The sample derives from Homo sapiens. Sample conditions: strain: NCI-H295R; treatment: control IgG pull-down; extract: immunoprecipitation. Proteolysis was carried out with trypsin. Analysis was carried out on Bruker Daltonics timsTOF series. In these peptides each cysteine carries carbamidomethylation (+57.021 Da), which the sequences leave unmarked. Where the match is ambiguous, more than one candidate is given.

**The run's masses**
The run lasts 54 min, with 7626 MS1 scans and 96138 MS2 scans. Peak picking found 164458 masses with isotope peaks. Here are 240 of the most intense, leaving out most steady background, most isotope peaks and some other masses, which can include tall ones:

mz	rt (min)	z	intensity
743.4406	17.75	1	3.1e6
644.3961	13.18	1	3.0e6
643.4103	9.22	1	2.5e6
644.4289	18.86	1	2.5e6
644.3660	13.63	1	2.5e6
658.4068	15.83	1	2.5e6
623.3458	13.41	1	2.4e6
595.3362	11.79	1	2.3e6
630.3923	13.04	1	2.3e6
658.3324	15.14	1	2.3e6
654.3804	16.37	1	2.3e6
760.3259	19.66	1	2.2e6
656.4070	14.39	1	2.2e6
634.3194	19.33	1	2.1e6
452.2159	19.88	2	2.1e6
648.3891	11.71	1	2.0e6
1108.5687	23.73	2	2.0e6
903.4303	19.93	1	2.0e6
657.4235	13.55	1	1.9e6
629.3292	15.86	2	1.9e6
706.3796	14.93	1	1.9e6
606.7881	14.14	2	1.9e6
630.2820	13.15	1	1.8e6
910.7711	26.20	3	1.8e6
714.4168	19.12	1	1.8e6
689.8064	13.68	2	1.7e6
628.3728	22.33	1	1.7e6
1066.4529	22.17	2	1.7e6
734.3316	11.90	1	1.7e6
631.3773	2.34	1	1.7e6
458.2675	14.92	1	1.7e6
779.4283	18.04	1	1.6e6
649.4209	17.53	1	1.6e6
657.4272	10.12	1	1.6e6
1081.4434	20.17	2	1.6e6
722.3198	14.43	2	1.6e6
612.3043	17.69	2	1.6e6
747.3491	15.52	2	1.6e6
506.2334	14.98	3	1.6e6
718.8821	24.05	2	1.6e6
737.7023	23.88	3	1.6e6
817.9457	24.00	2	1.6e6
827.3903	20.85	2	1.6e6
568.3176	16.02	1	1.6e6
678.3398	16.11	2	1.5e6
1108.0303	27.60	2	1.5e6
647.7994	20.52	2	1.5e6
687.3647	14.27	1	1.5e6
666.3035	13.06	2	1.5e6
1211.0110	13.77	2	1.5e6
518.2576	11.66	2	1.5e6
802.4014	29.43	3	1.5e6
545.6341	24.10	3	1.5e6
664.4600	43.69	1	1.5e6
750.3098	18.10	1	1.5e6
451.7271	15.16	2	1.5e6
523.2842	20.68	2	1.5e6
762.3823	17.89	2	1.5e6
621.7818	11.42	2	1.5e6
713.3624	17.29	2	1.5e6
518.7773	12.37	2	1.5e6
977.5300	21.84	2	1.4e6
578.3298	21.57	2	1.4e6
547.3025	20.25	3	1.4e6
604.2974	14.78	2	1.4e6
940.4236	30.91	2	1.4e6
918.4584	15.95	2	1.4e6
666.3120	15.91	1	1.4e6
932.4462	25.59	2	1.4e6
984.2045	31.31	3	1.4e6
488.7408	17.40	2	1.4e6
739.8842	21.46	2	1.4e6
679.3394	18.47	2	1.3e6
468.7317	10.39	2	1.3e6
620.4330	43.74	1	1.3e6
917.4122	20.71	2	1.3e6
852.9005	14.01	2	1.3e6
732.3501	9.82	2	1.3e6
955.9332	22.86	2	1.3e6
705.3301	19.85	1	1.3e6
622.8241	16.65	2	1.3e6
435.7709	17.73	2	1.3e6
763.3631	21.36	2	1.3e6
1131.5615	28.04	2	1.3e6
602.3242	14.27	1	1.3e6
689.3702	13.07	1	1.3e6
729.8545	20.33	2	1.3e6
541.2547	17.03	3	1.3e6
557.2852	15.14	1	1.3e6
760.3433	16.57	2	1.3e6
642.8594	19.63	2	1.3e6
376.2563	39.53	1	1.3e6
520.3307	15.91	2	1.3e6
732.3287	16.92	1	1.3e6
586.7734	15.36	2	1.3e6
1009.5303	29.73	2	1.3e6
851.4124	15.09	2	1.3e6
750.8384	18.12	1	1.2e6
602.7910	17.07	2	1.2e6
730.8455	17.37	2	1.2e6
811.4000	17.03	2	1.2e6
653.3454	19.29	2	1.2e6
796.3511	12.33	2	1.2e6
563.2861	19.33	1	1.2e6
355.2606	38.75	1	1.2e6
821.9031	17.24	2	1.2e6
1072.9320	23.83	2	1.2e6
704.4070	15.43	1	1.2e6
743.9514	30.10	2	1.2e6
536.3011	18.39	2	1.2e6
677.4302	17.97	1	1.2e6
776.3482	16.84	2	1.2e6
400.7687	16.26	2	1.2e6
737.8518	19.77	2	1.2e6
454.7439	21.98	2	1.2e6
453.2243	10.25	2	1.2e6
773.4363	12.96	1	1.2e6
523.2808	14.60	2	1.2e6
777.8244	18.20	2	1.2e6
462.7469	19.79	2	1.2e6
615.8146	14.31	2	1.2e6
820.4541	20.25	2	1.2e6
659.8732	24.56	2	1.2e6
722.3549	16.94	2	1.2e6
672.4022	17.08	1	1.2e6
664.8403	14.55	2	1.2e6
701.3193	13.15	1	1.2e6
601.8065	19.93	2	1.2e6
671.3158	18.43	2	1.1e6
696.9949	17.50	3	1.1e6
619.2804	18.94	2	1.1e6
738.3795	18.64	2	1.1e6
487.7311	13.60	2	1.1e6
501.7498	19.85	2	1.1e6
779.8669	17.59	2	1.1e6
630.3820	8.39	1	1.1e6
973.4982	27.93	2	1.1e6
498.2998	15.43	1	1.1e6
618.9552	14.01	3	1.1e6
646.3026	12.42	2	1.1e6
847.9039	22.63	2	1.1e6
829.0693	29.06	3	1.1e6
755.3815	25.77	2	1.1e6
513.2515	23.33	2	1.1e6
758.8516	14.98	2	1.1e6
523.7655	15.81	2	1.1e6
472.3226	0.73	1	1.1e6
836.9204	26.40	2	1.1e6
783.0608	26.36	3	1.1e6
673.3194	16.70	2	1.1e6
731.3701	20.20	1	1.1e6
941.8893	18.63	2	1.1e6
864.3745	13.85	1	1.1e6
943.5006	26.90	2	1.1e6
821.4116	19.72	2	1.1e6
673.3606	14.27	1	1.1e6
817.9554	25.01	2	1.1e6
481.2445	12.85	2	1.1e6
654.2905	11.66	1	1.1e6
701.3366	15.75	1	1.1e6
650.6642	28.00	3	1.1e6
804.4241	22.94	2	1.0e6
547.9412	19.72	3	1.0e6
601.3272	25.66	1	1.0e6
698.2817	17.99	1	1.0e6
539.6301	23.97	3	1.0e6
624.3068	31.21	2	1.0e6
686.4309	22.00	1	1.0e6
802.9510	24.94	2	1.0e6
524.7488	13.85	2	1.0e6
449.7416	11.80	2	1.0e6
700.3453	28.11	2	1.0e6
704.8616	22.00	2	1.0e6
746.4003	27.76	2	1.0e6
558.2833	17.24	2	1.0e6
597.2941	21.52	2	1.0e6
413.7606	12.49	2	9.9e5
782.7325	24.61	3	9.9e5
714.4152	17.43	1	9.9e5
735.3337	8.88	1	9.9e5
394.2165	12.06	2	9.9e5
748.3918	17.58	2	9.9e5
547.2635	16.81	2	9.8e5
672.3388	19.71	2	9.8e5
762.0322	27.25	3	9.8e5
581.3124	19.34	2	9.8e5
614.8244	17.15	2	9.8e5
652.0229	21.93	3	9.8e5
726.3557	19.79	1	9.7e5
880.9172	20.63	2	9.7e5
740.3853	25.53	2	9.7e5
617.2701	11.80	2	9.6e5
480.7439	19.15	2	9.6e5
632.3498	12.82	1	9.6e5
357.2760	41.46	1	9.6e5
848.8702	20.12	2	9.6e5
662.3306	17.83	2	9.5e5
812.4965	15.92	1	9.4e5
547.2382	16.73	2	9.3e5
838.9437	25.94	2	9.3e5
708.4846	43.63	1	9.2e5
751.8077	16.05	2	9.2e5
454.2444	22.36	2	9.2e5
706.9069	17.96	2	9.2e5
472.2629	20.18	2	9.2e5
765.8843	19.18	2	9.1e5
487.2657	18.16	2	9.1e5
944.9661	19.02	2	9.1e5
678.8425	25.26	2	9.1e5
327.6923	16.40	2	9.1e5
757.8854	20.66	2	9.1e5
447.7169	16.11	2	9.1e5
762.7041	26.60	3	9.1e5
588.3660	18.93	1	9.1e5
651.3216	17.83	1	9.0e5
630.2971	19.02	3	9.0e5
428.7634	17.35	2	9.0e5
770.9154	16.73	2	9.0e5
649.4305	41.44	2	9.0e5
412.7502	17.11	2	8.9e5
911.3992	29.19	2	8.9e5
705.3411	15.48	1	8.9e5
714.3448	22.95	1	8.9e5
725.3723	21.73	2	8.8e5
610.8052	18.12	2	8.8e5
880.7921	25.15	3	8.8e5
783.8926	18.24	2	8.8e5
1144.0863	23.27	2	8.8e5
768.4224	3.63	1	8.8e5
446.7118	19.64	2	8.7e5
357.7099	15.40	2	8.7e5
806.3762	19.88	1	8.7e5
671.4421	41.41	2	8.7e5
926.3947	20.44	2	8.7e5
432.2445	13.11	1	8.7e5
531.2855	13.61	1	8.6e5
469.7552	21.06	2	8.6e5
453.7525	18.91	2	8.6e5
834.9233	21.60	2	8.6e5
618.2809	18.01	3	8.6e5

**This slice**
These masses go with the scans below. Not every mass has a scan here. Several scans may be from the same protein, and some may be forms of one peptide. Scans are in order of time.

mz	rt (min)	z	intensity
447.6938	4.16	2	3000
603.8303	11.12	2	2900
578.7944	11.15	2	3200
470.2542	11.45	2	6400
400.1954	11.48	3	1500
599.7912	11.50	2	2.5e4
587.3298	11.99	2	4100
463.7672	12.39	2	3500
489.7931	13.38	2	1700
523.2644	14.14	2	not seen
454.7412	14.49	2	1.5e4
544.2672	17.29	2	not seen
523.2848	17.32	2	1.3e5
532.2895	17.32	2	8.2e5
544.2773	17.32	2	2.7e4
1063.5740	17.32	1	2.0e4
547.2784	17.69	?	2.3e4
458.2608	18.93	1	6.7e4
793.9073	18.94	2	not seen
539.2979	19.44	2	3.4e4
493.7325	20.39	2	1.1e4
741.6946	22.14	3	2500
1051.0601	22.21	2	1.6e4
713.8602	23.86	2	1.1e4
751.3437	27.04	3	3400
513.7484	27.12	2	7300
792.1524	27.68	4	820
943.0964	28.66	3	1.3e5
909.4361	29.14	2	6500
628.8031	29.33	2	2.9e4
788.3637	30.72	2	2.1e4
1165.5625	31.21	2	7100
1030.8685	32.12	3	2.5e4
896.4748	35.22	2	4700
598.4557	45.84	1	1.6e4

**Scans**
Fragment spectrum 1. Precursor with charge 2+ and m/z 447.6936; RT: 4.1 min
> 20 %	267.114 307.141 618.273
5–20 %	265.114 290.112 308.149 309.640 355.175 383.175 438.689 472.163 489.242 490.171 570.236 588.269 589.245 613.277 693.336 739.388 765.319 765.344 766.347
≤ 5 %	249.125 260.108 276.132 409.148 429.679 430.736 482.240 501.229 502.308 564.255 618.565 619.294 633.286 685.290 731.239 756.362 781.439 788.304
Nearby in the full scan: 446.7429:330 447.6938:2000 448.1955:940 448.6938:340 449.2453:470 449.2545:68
Peak identities: none made
Possible identities: none found

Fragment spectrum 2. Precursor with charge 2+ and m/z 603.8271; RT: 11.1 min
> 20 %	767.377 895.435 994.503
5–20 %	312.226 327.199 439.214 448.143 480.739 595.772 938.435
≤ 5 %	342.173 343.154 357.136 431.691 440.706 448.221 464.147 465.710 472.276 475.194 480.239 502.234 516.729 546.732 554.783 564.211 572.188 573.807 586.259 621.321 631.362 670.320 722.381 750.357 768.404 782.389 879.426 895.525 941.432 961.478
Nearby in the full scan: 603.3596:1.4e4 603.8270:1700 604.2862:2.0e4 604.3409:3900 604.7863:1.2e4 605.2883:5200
Peak identities: 312.226 = b3; 439.214 = y7-H2O^2+; 448.221 = y7^2+; 670.320 = y5; 750.357 = y6-NH3; 767.377 = y6; 895.435 = y7; 994.503 = y8
Possible identities: {"IVVQPETQHR": 0.90}

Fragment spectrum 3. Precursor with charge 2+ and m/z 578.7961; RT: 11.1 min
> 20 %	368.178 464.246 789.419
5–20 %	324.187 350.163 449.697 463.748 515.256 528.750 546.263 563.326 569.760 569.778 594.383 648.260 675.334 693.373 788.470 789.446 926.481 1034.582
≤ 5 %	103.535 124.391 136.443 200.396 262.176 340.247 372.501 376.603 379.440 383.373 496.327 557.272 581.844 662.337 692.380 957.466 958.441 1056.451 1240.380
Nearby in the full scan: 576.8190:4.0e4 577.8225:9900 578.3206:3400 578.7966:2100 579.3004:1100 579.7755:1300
Peak identities: 350.163 = b3-H2O; 368.178 = b3; 463.748 = y7^2+; 563.326 = y4; 675.334 = y5-NH3; 692.380 = y5; 789.419 = y6; 926.481 = y7
Possible identities: {"MVHPEYRPK": 0.98}

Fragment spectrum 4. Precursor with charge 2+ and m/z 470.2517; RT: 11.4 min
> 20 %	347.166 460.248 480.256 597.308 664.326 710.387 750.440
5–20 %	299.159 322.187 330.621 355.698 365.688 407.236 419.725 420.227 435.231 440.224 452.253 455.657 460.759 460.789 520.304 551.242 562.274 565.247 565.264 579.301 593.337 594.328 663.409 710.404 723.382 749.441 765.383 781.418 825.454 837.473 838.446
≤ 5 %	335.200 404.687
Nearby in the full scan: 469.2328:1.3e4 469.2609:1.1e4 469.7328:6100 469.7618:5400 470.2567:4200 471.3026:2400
Peak identities: 299.159 = y5^2+; 322.187 = internal-AIH; 347.166 = y3; 355.698 = y6^2+; 419.725 = y8^2+; 420.227 = y8^2+ isotope; 460.248 = y4; 480.256 = b5; 579.301 = y5-H2O; 593.337 = b6; 597.308 = y5; 710.387 = y6; 765.383 = b8; 781.418 = y7; 838.446 = y8
Possible identities: {"TGAIHIGDR": 0.99}

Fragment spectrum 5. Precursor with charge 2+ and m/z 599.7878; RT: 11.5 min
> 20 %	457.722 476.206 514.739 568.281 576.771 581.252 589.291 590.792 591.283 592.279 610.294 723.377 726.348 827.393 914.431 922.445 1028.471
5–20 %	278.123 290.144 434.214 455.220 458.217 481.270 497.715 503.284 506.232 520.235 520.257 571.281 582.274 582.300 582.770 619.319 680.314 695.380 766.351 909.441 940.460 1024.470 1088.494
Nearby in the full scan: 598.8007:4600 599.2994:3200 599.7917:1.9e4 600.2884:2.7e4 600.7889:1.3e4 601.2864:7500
Peak identities: 290.144 = y2; 455.220 = b9^2+; 457.722 = y8^2+; 476.206 = y4; 506.232 = y9-NH3^2+; 514.739 = y9^2+; 571.281 = y10^2+; 582.300 = a6; 589.291 = y5; 590.792 = p-H2O^2+; 591.283 = p-NH3^2+; 592.279 = b6-H2O; 610.294 = b6; 695.380 = a7; 723.377 = b7; 726.348 = y6; 827.393 = y7; 909.441 = b9; 914.431 = y8; 1024.470 = b10; 1028.471 = y9
Possible identities: {"GLNSTHIGEDR": 0.99}

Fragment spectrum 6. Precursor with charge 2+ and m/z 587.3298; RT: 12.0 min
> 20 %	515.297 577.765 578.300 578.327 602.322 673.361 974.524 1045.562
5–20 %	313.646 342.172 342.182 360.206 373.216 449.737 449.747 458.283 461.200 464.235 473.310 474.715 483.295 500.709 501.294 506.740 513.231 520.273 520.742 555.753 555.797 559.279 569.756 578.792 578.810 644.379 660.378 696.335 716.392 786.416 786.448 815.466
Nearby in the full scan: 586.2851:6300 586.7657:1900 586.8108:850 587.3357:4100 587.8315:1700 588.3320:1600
Peak identities: 342.182 = y3-NH3; 473.310 = a5; 483.295 = b5-H2O; 501.294 = b5; 515.297 = y5; 578.327 = p-H2O^2+; 578.810 = p-NH3^2+; 602.322 = y6; 673.361 = y7; 716.392 = b8; 786.448 = y8; 815.466 = b9; 974.524 = y10; 1045.562 = y11
Possible identities: {"KASTLASGVPSR": 0.99}

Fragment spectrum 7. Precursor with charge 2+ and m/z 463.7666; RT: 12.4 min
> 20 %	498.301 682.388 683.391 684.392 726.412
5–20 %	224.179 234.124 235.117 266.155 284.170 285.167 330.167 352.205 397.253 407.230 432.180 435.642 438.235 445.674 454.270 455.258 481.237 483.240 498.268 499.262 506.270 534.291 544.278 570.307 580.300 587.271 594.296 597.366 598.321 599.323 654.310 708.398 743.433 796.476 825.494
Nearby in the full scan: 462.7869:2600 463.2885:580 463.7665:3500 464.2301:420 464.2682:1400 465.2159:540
Peak identities: 284.170 = y2; 330.167 = b3; 397.253 = y3; 455.258 = p-NH3^2+; 498.301 = y4; 597.366 = y5; 708.398 = y6-H2O; 726.412 = y6
Possible identities: {"TVEVTLHK": 0.99}

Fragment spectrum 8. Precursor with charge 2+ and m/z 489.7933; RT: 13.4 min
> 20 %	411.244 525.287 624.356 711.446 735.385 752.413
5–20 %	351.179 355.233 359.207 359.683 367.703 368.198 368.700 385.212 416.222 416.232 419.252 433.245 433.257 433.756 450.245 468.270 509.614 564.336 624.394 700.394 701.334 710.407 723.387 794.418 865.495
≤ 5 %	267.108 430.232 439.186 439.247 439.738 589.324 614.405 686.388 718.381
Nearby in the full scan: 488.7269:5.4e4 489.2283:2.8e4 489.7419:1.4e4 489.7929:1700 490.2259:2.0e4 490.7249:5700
Peak identities: 351.179 = internal-VNH; 355.233 = b3; 368.198 = y6-NH3^2+; 411.244 = y3; 433.257 = y7^2+; 450.245 = internal-VNHV; 525.287 = y4; 624.356 = y5; 735.385 = y6-NH3; 752.413 = y6; 865.495 = y7
Possible identities: {"LLQVNHVR": 0.99}

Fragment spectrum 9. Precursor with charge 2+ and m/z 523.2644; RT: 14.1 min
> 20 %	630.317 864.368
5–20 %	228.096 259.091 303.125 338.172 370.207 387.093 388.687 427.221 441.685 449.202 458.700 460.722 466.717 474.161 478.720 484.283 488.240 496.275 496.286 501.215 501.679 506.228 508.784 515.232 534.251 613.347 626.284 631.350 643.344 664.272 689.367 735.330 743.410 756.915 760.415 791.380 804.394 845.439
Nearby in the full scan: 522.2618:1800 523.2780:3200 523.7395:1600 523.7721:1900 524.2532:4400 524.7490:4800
Peak identities: 303.125 = b3; 630.317 = y6; 743.410 = y7
Possible identities: {"SNTLPSDVGR": 0.60}

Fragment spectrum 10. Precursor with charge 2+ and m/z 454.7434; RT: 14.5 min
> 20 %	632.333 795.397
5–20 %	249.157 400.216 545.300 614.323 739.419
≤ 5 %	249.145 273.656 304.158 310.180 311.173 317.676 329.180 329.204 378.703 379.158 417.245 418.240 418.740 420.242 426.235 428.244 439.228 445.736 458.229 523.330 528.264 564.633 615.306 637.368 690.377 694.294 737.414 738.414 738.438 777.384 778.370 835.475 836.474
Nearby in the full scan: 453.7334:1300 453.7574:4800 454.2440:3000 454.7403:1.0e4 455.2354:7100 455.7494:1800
Peak identities: 249.157 = a2; 304.158 = y2; 329.180 = internal-SQL; 379.158 = internal-YSQ; 400.216 = y3-NH3; 417.245 = y3; 445.736 = p-H2O^2+; 545.300 = y4; 614.323 = y5-H2O; 615.306 = y5-NH3; 632.333 = y5; 777.384 = y6-H2O; 778.370 = y6-NH3; 795.397 = y6
Possible identities: {"LYSQLER": 0.95}

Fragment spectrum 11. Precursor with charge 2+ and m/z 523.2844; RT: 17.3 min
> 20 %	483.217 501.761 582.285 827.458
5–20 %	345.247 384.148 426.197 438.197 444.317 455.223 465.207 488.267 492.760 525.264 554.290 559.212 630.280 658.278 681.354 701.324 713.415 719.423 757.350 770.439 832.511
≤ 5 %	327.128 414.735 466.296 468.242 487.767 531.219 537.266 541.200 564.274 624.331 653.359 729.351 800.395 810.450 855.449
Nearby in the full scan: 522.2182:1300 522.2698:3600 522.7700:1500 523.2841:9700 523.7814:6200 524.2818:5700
Peak identities: 327.128 = internal-GGT[-18.0106]E; 345.247 = y3; 444.317 = y4; 487.767 = y10^2+; 701.324 = b8; 713.415 = y7; 770.439 = y8; 800.395 = b9; 827.458 = y9
Possible identities: {"AFGGGT[-18.0106]EVVVK": 0.60, "AFGGGTE[-18.0106]VVVK": 0.30}
Localization is not certain.

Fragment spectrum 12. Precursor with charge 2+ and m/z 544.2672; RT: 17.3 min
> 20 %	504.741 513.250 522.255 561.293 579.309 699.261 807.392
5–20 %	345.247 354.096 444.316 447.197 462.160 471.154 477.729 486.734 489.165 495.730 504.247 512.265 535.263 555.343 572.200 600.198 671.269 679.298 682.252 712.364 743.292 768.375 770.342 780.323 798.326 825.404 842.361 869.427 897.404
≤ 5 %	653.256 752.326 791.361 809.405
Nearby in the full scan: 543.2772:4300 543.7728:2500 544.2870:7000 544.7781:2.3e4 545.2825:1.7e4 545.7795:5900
Peak identities: 345.247 = y3; 444.316 = y4; 535.263 = p-H2O^2+; 579.309 = y5-H2O; 743.292 = b8; 842.361 = b9; 869.427 = y9
Possible identities: {"AFGGGTEVVVK with an aluminium ion in place of three protons (+23.958 Da); the site is not settled": 0.40}

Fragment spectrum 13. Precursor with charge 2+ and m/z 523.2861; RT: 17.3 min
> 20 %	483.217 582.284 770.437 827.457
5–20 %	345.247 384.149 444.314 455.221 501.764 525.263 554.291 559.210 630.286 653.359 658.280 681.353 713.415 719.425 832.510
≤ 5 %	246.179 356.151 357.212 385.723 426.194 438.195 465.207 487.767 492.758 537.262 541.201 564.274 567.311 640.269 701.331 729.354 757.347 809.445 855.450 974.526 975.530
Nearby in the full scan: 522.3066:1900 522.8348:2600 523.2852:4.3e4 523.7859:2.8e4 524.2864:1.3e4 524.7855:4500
Peak identities: 246.179 = y2; 345.247 = y3; 357.212 = y7^2+; 385.723 = y8^2+; 444.314 = y4; 487.767 = y10^2+; 713.415 = y7; 770.437 = y8; 809.445 = y9-H2O; 827.457 = y9; 974.526 = y10; 975.530 = y10 isotope
Possible identities: {"AFGGGT[-18.0106]EVVVK": 0.60, "AFGGGTE[-18.0106]VVVK": 0.30}
Localization is not certain.

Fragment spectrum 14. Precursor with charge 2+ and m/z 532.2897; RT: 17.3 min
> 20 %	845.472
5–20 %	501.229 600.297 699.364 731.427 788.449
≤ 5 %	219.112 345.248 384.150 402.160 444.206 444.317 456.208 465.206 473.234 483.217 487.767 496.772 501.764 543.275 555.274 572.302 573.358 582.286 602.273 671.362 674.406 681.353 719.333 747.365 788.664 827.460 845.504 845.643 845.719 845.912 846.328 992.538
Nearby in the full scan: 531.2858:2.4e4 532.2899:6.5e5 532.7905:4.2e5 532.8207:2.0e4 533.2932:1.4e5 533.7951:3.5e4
Peak identities: 219.112 = b2; 345.248 = y3; 444.317 = y4; 487.767 = y10-H2O^2+; 496.772 = y10^2+; 573.358 = y5; 674.406 = y6; 719.333 = b8; 731.427 = y7; 788.449 = y8; 827.460 = y9-H2O; 845.472 = y9; 992.538 = y10
Possible identities: {"AFGGGTEVVVK": 0.99}

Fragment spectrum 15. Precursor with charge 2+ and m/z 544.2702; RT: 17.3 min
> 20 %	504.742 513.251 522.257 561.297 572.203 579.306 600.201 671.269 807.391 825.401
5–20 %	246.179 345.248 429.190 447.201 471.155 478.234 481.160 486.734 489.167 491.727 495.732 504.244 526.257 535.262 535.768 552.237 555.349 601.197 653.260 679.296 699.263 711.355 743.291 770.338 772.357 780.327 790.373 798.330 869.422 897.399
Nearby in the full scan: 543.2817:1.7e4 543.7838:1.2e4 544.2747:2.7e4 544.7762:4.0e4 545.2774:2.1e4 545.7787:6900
Peak identities: 246.179 = y2; 345.248 = y3; 535.262 = p-H2O^2+; 535.768 = p-NH3^2+; 579.306 = y5-H2O; 743.291 = b8; 869.422 = y9
Possible identities: {"AFGGGTEVVVK with an aluminium ion in place of three protons (+23.958 Da) (unlocalised)": 0.40}

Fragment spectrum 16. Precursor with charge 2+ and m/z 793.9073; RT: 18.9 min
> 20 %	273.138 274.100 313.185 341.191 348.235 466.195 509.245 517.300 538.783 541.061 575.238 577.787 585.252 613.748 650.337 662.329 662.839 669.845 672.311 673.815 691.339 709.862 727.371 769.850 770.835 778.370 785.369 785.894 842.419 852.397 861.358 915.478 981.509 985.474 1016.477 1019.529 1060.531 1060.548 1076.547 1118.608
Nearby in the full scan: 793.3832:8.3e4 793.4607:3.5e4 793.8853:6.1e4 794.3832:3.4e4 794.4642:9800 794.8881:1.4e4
Peak identities: 709.862 = y12^2+; 1019.529 = y9; 1118.608 = y10
Possible identities: {"APHYVLSQLTTDNK": 0.60}

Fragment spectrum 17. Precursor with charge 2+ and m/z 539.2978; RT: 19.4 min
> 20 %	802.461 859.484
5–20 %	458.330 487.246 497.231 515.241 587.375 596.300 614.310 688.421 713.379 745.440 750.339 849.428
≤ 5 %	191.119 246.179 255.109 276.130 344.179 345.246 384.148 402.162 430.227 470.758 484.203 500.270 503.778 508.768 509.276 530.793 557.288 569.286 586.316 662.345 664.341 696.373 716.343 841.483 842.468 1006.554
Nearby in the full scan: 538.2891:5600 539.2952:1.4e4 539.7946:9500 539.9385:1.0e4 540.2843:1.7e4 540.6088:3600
Relative to scan 14, this peptide measures about 14.02 Da heavier. Recurring here: that scan's y3. Moved by the same mass: scan 14's y5 to 587.375, y6 to 688.421, y7 to 745.440, y8 to 802.461, y9 to 859.484.
Peak identities: 191.119 = a2; 246.179 = y2; 276.130 = b3; 344.179 = internal-TE[+14.0157]V; 345.246 = y3; 503.778 = y10^2+; 530.793 = p-NH3^2+; 587.375 = y5; 688.421 = y6; 745.440 = y7; 802.461 = y8; 841.483 = y9-H2O; 842.468 = y9-NH3; 859.484 = y9; 1006.554 = y10
Possible identities: {"AFGGGTE[+14.0157]VVVK": 0.55}

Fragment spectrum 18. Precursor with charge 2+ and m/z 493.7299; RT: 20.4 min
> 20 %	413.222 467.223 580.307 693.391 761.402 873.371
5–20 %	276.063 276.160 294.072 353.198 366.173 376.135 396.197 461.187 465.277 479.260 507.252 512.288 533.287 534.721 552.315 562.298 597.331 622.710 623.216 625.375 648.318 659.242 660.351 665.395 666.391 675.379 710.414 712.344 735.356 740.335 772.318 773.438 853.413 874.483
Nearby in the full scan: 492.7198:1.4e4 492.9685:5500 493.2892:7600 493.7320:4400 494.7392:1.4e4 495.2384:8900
Peak identities: 276.063 = y2-H2O; 294.072 = y2; 366.173 = internal-LHD; 465.277 = b4; 467.223 = internal-TLHD; 479.260 = internal-LHDL; 562.298 = b5-H2O; 580.307 = b5; 659.242 = y5; 665.395 = a6; 675.379 = b6-H2O; 693.391 = b6; 772.318 = y6; 853.413 = b7; 873.371 = y7
Possible identities: {"LTLHDLCD": 0.99}

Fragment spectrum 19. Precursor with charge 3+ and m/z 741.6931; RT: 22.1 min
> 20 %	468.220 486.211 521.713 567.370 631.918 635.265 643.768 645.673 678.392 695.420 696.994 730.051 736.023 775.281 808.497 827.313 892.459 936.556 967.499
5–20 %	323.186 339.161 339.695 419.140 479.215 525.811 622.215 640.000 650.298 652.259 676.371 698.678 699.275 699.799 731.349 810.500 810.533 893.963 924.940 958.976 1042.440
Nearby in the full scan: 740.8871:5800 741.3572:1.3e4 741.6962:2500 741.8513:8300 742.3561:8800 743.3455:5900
Peak identities: 339.695 = y6-NH3^2+; 419.140 = b3-H2O; 525.811 = y9^2+; 567.370 = y5; 635.265 = b11-H2O^2+; 676.371 = y12^2+; 678.392 = y6-NH3; 695.420 = y6; 698.678 = y18^3+; 736.023 = p-NH3^3+; 775.281 = b6; 808.497 = y7; 893.963 = y16^2+; 936.556 = y8; 958.976 = y17-NH3^2+; 967.499 = y17^2+; 1042.440 = b9
Possible identities: {"ECFSNHPLGMNQLQALHVK": 0.99}

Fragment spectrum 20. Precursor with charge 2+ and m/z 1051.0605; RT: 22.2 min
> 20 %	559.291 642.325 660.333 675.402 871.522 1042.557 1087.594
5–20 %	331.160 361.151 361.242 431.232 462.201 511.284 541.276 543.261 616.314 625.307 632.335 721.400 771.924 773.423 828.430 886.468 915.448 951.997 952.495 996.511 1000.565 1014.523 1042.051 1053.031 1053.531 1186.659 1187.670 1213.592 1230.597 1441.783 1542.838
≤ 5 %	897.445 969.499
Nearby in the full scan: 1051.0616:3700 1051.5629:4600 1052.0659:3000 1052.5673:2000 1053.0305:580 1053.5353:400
Peak identities: 331.160 = internal-TQT; 361.151 = internal-MTQ; 361.242 = y3; 431.232 = b4; 462.201 = internal-MTQT; 511.284 = internal-PVGGTV; 541.276 = b5-H2O; 559.291 = b5; 642.325 = b6-H2O; 660.333 = b6; 675.402 = y7; 721.400 = y15^2+; 771.924 = y16^2+; 828.430 = b8; 871.522 = y9; 886.468 = y18^2+; 897.445 = b9-H2O; 915.448 = b9; 951.997 = y19^2+; 952.495 = y19^2+ isotope; 996.511 = b10-H2O; 1000.565 = y10; 1014.523 = b10; 1042.051 = p-H2O^2+; 1042.557 = p-NH3^2+; 1087.594 = y11; 1186.659 = y12; 1187.670 = y12 isotope; 1213.592 = b12-NH3; 1230.597 = b12; 1441.783 = y15; 1542.838 = y16
Possible identities: {"VVMTQTPASVSEPVGGTVTIK": 0.99}

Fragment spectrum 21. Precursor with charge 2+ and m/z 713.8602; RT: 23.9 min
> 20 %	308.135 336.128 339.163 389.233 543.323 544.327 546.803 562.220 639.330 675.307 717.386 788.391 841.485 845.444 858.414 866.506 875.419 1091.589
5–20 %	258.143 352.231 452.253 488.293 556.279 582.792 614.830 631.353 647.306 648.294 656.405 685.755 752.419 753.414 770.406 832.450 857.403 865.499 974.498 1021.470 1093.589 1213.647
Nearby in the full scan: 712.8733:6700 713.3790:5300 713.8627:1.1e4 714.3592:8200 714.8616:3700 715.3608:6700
Peak identities: 258.143 = y2-H2O; 308.135 = a3; 336.128 = b3; 389.233 = y3; 562.220 = b5; 614.830 = y10^2+; 639.330 = y5; 675.307 = b6; 752.419 = y6; 788.391 = b7; 857.403 = b8-H2O; 865.499 = y7; 875.419 = b8; 1091.589 = y9
Possible identities: {"[-17.0265]-QSHPEIISYLEK": 0.99}

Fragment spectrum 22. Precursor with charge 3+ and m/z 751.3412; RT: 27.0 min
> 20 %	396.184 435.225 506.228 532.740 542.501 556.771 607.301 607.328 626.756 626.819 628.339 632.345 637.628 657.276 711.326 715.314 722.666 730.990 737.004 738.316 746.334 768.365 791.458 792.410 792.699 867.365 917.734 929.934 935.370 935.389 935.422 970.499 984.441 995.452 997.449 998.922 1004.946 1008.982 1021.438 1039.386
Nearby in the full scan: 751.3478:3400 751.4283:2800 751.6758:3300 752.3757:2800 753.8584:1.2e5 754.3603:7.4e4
Peak identities: none made
Possible identities: no reliable match

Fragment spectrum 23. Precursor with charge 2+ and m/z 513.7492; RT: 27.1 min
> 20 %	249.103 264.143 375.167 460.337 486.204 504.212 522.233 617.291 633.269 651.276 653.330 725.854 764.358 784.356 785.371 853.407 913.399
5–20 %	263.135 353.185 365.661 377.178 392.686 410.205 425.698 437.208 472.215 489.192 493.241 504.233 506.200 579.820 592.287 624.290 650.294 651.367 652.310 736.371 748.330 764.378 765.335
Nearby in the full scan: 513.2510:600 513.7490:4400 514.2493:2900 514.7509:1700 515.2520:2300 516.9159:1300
Peak identities: 263.135 = y2; 375.167 = internal-MDK; 392.686 = y6^2+; 410.205 = y3; 489.192 = b4; 522.233 = internal-MDKF; 617.291 = b5; 653.330 = y5; 764.358 = b6; 784.356 = y6; 913.399 = y7
Possible identities: {"LEMDKFPF": 0.99}

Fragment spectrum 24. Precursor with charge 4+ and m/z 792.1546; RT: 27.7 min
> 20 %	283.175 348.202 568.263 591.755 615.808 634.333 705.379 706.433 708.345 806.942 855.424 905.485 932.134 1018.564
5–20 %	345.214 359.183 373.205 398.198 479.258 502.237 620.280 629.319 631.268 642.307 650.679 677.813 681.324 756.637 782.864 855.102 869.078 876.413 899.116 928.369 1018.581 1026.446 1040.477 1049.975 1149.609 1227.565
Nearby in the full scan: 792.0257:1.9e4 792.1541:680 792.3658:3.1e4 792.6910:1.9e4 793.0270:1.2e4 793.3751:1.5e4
Peak identities: none made
Possible identities: unidentified

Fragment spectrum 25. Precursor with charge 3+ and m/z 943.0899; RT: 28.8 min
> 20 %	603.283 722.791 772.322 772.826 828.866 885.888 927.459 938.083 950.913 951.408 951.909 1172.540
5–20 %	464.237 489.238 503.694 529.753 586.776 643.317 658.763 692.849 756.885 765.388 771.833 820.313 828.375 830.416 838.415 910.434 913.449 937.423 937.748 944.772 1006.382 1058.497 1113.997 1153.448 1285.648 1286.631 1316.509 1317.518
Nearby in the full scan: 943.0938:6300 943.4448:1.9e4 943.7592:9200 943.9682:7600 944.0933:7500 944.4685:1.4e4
Peak identities: 586.776 = y12^2+; 643.317 = y13^2+; 756.885 = y15^2+; 830.416 = y8; 913.449 = y9-H2O; 937.423 = p-NH3^3+; 1172.540 = y12; 1285.648 = y13
Possible identities: {"LECSGTVSAYCSLNLPGSTDPPTSASR": 0.60, "HNTAGPECDRCKPFHYDRPWQR": 0.05}
Another sequence also explains some of the peaks.

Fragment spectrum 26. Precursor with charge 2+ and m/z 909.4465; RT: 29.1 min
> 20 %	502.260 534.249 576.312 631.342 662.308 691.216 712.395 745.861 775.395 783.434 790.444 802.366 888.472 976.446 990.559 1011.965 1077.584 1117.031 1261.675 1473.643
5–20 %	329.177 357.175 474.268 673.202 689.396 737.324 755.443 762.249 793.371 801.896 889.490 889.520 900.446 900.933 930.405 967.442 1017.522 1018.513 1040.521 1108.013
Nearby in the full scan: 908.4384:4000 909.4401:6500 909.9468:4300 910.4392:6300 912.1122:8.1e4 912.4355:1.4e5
Peak identities: none made
Possible identities: no peptide assigned

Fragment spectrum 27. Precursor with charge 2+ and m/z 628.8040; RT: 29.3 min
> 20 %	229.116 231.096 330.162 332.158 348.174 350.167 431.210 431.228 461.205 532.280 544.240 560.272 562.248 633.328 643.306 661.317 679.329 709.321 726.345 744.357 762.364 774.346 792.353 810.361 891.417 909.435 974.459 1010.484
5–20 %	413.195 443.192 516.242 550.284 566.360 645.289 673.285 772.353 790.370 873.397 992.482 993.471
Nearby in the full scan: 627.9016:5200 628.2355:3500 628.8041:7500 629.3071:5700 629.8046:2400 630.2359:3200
Peak identities: none made
Possible identities: unassigned

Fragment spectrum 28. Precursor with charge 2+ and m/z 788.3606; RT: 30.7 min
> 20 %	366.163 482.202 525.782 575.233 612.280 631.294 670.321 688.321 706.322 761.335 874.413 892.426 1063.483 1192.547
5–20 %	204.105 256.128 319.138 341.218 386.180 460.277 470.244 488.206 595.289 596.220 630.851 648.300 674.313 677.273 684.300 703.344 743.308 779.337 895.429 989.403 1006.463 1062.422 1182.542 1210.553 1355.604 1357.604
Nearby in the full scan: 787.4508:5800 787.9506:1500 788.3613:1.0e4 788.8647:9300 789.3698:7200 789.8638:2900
Peak identities: 256.128 = b3-H2O; 319.138 = internal-NGF; 366.163 = y3; 482.202 = internal-NGFY; 648.300 = b6; 684.300 = y6; 761.335 = b7-H2O; 779.337 = b7; 874.413 = b8-H2O; 892.426 = b8; 1006.463 = b9; 1063.483 = b10; 1192.547 = b11-H2O; 1210.553 = b11; 1355.604 = b12-H2O
Possible identities: {"SVSLTCMINGFYPS": 0.90}

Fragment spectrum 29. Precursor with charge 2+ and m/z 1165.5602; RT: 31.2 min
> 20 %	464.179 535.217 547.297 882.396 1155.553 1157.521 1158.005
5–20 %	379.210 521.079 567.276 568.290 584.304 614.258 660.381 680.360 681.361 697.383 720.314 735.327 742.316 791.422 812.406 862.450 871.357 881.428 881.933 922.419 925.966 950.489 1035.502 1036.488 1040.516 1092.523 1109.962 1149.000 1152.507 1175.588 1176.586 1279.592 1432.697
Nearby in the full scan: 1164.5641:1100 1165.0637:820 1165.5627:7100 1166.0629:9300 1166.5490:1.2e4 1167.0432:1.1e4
Peak identities: 379.210 = y3; 547.297 = y5; 567.276 = b5-NH3; 584.304 = b5; 660.381 = y6; 680.360 = b6-NH3; 697.383 = b6; 791.422 = y7; 812.406 = b7; 862.450 = y8; 1036.488 = y19-NH3^2+; 1040.516 = b9; 1092.523 = y20-H2O^2+; 1155.553 = b10; 1175.588 = y11; 1176.586 = y11 isotope
Possible identities: {"QLENVLDDLDPESAMLPAGFR": 0.99}

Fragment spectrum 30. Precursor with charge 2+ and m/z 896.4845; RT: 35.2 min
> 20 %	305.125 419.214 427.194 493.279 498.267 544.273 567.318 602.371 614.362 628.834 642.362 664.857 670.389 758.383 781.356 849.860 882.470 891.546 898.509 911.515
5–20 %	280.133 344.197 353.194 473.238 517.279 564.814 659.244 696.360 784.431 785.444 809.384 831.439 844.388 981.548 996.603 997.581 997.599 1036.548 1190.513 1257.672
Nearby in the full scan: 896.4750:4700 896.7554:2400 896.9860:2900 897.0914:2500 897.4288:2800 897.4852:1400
Peak identities: 280.133 = b3-H2O; 427.194 = b4-H2O; 544.273 = b5; 882.470 = y9; 981.548 = b10
Possible identities: {"EAPFVPVGIAGFAAIVAY": 0.60}

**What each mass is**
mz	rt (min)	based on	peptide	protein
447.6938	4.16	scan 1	not assigned	-
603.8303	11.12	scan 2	IVVQPETQHR	NFAT5
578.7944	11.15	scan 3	MVHPEYRPK	CSNK2B
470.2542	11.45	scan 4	TGAIHIGDR	GRIP1
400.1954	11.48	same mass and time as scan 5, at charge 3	GLNSTHIGEDR	LETMD1
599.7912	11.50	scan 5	GLNSTHIGEDR	LETMD1
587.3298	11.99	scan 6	KASTLASGVPSR	-
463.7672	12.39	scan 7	TVEVTLHK	GRIP1
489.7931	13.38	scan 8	LLQVNHVR	GRIP1
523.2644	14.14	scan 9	SNTLPSDVGR (uncertain)	GRIP1, if the peptide is right
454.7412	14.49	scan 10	LYSQLER	TPM3 (or a close relative)
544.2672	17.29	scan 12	AFGGGTEVVVK plus an aluminium ion in place of three protons (+23.958 Da), site not determined (only a guess)	-
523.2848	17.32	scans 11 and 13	AFGGGT[-18.0106]EVVVK (site uncertain)	-
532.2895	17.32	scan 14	AFGGGTEVVVK	-
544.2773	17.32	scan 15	AFGGGTEVVVK with an aluminium ion in place of three protons (+23.958 Da) (unlocalised) (only a guess)	-
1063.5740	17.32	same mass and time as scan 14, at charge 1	AFGGGTEVVVK	-
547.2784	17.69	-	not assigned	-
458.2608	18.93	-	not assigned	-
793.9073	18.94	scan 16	APHYVLSQLTTDNK (uncertain)	NFAT5, if the peptide is right
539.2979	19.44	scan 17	AFGGGTE[+14.0157]VVVK (uncertain)	-
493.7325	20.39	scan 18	LTLHDLCD	TPM3
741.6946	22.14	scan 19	ECFSNHPLGMNQLQALHVK	LETMD1
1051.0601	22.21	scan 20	VVMTQTPASVSEPVGGTVTIK	-
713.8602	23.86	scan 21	[-17.0265]-QSHPEIISYLEK	LETMD1
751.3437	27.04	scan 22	not assigned	-
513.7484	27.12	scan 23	LEMDKFPF	ALPL
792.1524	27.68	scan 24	not assigned	-
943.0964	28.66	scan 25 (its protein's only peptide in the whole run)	LECSGTVSAYCSLNLPGSTDPPTSASR (uncertain)	ARGFX, if the peptide is right (rests on one peptide)
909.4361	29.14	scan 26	not assigned	-
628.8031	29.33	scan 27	not assigned	-
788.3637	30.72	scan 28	SVSLTCMINGFYPS	-
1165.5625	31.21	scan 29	QLENVLDDLDPESAMLPAGFR	TMOD2
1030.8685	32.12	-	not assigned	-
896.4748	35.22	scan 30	EAPFVPVGIAGFAAIVAY (uncertain)	HIGD1A, if the peptide is right
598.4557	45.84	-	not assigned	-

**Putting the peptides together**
- Scans 4, 7 and 8: 3 peptides of Glutamate receptor-interacting protein 1 (GRIP1, Q9Y3R0). These scans cover residues 150-157, 711-719 and 1051-1058 of its 1128 residues. Scan 9 may belong here too.
- Scans 5, 19 and 21: 3 peptides of LETM1 domain-containing protein 1 (LETMD1, Q6P1Q0). These scans cover residues 189-200, 237-255 and 311-321 of its 360 residues.
- Scans 10 and 18: 2 peptides of Isoform 3 of Tropomyosin alpha-3 chain (TPM3, P06753-3). These scans cover residues 224-230 and 240-247 of its 247 residues. 1 of the peptides could also come from a close relative.